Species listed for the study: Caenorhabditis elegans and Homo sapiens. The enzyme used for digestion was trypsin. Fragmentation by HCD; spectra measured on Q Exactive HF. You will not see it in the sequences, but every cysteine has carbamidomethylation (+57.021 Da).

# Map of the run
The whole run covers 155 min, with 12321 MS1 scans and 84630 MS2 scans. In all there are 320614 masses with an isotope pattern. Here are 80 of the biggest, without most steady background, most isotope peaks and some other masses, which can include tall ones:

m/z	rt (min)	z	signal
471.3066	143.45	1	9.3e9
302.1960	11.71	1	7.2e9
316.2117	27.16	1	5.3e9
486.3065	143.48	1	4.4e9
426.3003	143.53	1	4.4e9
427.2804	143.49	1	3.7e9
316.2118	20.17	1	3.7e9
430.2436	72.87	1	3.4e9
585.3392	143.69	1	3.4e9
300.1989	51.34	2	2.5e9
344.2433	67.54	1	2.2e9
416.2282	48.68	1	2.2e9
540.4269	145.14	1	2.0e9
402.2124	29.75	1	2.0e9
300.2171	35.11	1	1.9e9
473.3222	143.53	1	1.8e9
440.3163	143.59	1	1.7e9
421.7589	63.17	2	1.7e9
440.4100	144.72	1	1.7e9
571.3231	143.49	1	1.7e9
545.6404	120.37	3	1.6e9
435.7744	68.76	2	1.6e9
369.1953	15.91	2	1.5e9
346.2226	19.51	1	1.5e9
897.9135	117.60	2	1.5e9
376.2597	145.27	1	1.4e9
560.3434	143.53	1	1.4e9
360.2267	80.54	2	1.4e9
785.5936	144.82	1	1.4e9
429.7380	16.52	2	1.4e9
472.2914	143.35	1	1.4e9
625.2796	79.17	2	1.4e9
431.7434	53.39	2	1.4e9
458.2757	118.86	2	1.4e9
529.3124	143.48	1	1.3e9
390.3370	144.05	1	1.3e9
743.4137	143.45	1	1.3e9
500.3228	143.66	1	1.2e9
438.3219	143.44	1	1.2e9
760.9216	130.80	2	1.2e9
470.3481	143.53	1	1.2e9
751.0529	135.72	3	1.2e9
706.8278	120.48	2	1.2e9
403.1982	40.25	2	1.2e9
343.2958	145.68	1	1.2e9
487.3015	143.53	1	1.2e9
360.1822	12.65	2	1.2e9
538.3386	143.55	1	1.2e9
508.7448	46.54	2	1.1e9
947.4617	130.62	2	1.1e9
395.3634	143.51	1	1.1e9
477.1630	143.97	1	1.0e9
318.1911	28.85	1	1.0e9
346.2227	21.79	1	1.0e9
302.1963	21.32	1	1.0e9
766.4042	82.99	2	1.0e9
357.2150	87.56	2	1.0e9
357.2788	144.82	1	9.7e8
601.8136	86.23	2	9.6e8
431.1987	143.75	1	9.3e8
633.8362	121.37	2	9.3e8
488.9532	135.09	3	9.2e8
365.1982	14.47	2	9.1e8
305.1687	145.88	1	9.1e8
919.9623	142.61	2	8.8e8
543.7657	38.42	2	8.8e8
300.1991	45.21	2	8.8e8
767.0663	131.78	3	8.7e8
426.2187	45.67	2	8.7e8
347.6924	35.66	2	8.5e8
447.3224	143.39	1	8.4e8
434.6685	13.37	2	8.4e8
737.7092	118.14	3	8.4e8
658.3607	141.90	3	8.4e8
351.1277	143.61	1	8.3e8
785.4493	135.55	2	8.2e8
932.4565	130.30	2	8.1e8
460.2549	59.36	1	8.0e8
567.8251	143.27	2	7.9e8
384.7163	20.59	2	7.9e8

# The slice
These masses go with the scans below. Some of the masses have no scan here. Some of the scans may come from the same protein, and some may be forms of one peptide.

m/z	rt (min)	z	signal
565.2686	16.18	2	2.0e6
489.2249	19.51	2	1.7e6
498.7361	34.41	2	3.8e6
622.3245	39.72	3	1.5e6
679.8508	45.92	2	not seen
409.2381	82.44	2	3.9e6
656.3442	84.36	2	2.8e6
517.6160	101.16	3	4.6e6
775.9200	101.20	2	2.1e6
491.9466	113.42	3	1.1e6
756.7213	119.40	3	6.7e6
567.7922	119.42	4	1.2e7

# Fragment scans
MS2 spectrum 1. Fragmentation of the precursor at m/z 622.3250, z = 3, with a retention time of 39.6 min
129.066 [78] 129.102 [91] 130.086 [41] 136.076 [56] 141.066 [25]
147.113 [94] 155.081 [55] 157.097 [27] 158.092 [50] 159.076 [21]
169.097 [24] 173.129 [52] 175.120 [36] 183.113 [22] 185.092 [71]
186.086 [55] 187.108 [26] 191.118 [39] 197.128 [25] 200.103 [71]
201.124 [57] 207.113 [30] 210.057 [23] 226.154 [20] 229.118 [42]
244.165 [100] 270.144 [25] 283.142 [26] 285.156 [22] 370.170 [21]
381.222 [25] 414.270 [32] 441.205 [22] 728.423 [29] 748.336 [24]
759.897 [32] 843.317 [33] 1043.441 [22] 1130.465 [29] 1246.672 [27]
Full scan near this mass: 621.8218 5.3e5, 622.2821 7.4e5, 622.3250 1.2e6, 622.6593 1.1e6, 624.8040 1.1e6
Candidates:
- GAAFGSQPVAHNPHLHPK (0.90)
What each peak is:
* 129.066 = b(2)
* 129.102 = y(1)-18
* 130.086 = y(1)-17
* 147.113 = y(1)
* 191.118 = y(3)^2
* 200.103 = b(3)
* 226.154 = y(2)-18
* 244.165 = y(2)
* 370.170 = int GSQP
* 381.222 = y(3)
* 728.423 = y(6)
* 759.897 = y(14)^2
* 1246.672 = y(11)

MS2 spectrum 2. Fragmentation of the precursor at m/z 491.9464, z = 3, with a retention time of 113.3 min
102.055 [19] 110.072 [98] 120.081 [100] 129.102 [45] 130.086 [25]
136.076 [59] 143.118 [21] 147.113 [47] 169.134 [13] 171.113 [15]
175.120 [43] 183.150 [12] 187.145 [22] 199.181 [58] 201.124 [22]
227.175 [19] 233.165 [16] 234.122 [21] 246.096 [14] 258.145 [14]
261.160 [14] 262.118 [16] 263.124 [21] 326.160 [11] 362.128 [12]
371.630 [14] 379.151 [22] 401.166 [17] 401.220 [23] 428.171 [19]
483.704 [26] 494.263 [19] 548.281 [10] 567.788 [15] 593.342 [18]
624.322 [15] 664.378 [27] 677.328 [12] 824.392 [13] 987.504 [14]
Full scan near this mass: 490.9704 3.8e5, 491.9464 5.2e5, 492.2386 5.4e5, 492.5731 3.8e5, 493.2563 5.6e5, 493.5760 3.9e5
Candidates:
- IILFGEHAVVYGR (0.99)
What each peak is:
* 102.055 = imm. E
* 110.072 = imm. H
* 120.081 = imm. F
* 136.076 = imm. Y
* 143.118 = int AV-28
* 171.113 = int AV
* 175.120 = y(1)
* 199.181 = a(2)
* 227.175 = b(2)
* 233.165 = int LF-28
* 261.160 = int LF
* 401.220 = y(7)^2
* 494.263 = y(4)
* 567.788 = y(10)^2
* 593.342 = y(5)
* 624.322 = y(11)^2
* 664.378 = y(6)
* 987.504 = y(9)

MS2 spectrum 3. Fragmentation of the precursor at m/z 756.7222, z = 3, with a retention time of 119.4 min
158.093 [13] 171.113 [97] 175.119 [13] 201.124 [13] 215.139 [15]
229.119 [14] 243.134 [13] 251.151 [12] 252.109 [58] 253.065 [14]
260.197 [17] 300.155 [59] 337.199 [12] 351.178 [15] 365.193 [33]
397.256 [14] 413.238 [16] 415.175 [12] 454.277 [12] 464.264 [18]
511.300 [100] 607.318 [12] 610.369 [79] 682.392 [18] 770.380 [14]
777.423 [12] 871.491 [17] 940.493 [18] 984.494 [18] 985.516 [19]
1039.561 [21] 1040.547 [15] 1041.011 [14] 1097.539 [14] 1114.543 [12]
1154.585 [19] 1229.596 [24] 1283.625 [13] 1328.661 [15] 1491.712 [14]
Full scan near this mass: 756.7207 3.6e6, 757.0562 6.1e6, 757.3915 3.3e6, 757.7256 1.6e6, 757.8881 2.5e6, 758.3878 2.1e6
Candidates:
- AVELLNHYVDENNFVGGHLK (0.99)
What each peak is:
* 171.113 = b(2)
* 201.124 = int VE-28
* 215.139 = int EL-28
* 229.119 = int VE
* 243.134 = int EL
* 251.151 = int HL
* 252.109 = int NH
* 260.197 = y(2)
* 300.155 = b(3)
* 351.178 = int VGGH
* 365.193 = int LNH
* 397.256 = y(3)
* 413.238 = b(4)
* 415.175 = int NHY
* 454.277 = y(4)
* 511.300 = y(5)
* 610.369 = y(6)
* 777.423 = b(7)
* 871.491 = y(8)
* 940.493 = b(8)
* 985.516 = y(9)
* 1039.561 = b(9)
* 1041.011 = y(18)-17^2
* 1097.539 = y(10)-17
* 1154.585 = b(10)
* 1229.596 = y(11)
* 1283.625 = b(11)
* 1328.661 = y(12)
* 1491.712 = y(13)

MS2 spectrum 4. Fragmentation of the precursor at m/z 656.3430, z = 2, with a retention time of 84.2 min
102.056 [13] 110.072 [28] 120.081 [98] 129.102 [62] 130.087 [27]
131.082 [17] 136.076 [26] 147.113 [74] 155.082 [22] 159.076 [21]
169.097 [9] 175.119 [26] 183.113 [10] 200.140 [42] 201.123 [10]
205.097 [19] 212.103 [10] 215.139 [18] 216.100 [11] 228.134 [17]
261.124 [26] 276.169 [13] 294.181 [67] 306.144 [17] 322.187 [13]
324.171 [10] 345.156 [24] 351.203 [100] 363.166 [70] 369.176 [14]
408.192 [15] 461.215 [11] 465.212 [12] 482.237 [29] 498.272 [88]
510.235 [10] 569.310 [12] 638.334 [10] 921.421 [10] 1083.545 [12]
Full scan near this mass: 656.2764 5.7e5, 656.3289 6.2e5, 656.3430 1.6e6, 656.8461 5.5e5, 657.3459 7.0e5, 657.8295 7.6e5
Candidates:
- WATAAESLIHGR (0.60)
What each peak is:
* 102.056 = imm. E
* 110.072 = imm. H
* 175.119 = y(1)

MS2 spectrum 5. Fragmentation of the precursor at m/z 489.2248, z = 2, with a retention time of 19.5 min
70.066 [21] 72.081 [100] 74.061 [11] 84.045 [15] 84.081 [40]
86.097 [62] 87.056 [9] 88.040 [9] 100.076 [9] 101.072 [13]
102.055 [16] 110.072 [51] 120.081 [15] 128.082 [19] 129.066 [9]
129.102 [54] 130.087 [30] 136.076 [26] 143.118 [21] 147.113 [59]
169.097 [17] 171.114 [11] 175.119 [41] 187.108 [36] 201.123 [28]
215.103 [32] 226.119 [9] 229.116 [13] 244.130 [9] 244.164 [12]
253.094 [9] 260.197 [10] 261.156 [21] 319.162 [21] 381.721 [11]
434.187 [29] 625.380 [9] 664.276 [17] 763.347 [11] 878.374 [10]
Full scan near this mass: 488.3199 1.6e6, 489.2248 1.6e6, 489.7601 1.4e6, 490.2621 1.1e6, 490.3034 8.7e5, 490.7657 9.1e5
Candidates:
- VDVTEN(deam)GDK (0.99)
What each peak is:
* 72.081 = imm. V
* 74.061 = imm. T
* 84.045 = imm. E-18
* 84.081 = imm. K-17
* 88.040 = imm. D
* 102.055 = imm. E
* 129.102 = y(1)-18
* 130.087 = y(1)-17
* 147.113 = y(1)
* 187.108 = a(2)
* 215.103 = b(2)
* 244.130 = y(2)-18
* 319.162 = y(3)
* 434.187 = y(4)
* 664.276 = y(6)
* 763.347 = y(7)
* 878.374 = y(8)

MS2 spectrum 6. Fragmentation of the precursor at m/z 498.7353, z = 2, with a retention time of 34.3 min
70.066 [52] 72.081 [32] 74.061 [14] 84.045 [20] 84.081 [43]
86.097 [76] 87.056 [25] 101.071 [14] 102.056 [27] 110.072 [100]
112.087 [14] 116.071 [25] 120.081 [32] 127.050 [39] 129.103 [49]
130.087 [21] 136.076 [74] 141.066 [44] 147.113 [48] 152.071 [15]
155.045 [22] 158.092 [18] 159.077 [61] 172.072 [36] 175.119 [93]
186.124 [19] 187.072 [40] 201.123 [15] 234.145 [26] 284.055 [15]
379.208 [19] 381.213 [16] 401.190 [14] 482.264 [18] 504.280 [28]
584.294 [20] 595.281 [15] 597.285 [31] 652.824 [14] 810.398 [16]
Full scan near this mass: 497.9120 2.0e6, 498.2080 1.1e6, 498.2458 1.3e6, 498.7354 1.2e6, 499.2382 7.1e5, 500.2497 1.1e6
Candidates:
- GENVDTFSK (0.99)
What each peak is:
* 72.081 = imm. V
* 74.061 = imm. T
* 84.045 = imm. E-18
* 84.081 = imm. K-17
* 87.056 = imm. N
* 102.056 = imm. E
* 120.081 = imm. F
* 129.103 = y(1)-18
* 130.087 = y(1)-17
* 147.113 = y(1)
* 159.077 = a(2)
* 187.072 = b(2)
* 234.145 = y(2)
* 381.213 = y(3)
* 482.264 = y(4)
* 597.285 = y(5)
* 810.398 = y(7)

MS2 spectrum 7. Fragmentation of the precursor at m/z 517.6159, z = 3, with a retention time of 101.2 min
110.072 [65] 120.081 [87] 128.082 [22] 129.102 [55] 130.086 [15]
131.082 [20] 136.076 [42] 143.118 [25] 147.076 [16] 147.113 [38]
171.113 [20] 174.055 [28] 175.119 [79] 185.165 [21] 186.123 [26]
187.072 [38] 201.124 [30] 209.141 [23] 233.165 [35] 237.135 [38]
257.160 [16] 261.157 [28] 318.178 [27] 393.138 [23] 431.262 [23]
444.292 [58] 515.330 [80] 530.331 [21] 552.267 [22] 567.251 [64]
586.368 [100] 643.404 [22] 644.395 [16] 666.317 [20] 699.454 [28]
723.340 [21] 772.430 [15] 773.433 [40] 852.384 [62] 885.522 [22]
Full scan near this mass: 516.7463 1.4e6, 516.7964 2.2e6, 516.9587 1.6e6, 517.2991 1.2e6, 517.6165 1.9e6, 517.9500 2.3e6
Candidates:
- HVSENVGELAAGIVR (0.99)
What each peak is:
* 110.072 = imm. H
* 143.118 = int GI-28
* 171.113 = int GI
* 175.119 = y(1)
* 187.072 = int GE
* 209.141 = a(2)
* 237.135 = b(2)
* 257.160 = y(2)-17
* 444.292 = y(4)
* 515.330 = y(5)
* 567.251 = b(5)
* 586.368 = y(6)
* 666.317 = b(6)
* 699.454 = y(7)
* 723.340 = b(7)
* 852.384 = b(8)
* 885.522 = y(9)

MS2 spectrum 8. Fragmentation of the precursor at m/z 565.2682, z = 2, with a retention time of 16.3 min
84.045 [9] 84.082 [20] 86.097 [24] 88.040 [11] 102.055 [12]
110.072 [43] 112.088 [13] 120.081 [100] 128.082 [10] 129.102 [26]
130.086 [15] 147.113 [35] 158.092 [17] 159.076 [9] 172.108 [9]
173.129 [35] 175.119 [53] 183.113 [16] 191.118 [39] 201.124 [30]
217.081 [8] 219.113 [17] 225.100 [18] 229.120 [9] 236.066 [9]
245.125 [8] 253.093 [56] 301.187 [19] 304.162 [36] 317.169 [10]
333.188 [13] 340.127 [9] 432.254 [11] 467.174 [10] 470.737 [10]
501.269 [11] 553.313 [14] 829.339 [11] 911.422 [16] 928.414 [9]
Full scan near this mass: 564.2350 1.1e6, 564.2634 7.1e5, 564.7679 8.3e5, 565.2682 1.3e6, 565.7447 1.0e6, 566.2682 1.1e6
Candidates:
- FADENPHTAK (0.90)
What each peak is:
* 84.045 = imm. E-18
* 84.082 = imm. K-17
* 88.040 = imm. D
* 102.055 = imm. E
* 110.072 = imm. H
* 120.081 = imm. F
* 129.102 = y(1)-18
* 130.086 = y(1)-17
* 147.113 = y(1)
* 191.118 = a(2)
* 201.124 = y(2)-17
* 219.113 = b(2)
* 301.187 = y(3)-18
* 553.313 = y(5)
* 911.422 = y(8)

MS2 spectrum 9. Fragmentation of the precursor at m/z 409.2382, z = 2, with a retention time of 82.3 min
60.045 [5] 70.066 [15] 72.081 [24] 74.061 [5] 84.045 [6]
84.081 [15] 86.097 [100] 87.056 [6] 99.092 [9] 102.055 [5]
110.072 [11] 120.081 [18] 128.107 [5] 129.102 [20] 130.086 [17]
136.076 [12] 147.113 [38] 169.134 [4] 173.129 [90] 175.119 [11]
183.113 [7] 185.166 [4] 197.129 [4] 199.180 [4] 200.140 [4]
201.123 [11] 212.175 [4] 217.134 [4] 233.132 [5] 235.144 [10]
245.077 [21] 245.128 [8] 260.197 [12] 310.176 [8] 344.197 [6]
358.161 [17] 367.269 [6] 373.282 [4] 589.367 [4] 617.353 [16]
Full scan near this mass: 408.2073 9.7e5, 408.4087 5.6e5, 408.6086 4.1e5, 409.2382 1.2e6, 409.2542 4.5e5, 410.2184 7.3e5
Candidates:
- SIDELLK (0.45)
- SLDEIIK (0.45)
What each peak is for the leading candidate:
* 60.045 = a(1)
* 84.045 = imm. E-18
* 84.081 = imm. K-17
* 86.097 = imm. L/I
* 102.055 = imm. E
* 129.102 = y(1)-18
* 130.086 = y(1)-17
* 147.113 = y(1)
* 173.129 = a(2)
* 183.113 = b(2)-18
* 201.123 = b(2)
* 245.077 = int DE
* 260.197 = y(2)
* 358.161 = int IDE
* 373.282 = y(3)
* 617.353 = y(5)

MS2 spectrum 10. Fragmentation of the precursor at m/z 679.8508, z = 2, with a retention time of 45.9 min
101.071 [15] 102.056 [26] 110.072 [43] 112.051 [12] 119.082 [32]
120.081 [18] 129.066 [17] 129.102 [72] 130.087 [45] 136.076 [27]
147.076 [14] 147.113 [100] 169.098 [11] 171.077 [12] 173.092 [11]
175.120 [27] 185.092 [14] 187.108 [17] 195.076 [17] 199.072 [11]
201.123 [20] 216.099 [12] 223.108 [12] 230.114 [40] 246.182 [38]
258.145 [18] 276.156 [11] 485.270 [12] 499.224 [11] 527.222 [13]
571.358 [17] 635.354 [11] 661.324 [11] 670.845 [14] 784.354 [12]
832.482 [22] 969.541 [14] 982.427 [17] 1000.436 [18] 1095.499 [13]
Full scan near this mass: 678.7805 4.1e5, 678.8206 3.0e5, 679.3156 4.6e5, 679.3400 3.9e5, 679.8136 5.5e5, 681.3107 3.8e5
Candidates:
- SSNTHSAVESLVK (0.99)
What each peak is:
* 102.056 = imm. E
* 110.072 = imm. H
* 129.102 = y(1)-18
* 130.087 = y(1)-17
* 147.076 = a(2)
* 147.113 = y(1)
* 201.123 = int SL
* 216.099 = int NT
* 246.182 = y(2)
* 258.145 = int SAV
* 485.270 = y(9)^2
* 499.224 = a(5)
* 527.222 = b(5)
* 670.845 = precursor-18^2
* 784.354 = b(8)
* 832.482 = y(8)
* 969.541 = y(9)
* 982.427 = b(10)-18
* 1000.436 = b(10)
* 1095.499 = b(11)-18

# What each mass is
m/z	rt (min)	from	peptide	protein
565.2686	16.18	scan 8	FADENPHTAK	cacn-1
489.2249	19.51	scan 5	VDVTEN(deam)GDK	csn-3
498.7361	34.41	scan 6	GENVDTFSK	mvk-1
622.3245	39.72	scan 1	GAAFGSQPVAHNPHLHPK	csn-3
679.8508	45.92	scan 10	SSNTHSAVESLVK	csn-3
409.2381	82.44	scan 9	SIDELLK (I or L uncertain)	cacn-1
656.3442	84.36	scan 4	WATAAESLIHGR (uncertain)	mvk-1, if the peptide is right
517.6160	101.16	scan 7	HVSENVGELAAGIVR	csn-3
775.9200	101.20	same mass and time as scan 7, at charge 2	HVSENVGELAAGIVR	csn-3
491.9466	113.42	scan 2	IILFGEHAVVYGR	mvk-1
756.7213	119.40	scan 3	AVELLNHYVDENNFVGGHLK	csn-3
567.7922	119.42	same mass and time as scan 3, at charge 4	AVELLNHYVDENNFVGGHLK	csn-3

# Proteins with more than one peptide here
- Scans 1, 3, 5, 7 and 10: 5 peptides of COP9 signalosome complex subunit 3 (csn-3, Q9N425). These scans cover residues 44-58, 110-129, 240-257, 316-324 and 348-360 of its 501 residues.
- Scans 2 and 6: 2 peptides of GHMP kinase C-terminal domain-containing protein (mvk-1, A0A8S4QB65). These scans cover residues 159-171 and 618-626 of its 737 residues. Scan 4 may belong here too.
- Scans 8 and 9: 2 peptides of Splicing factor Cactin (cacn-1, G5EG14). These scans cover residues 209-218 and 302-308 of its 657 residues.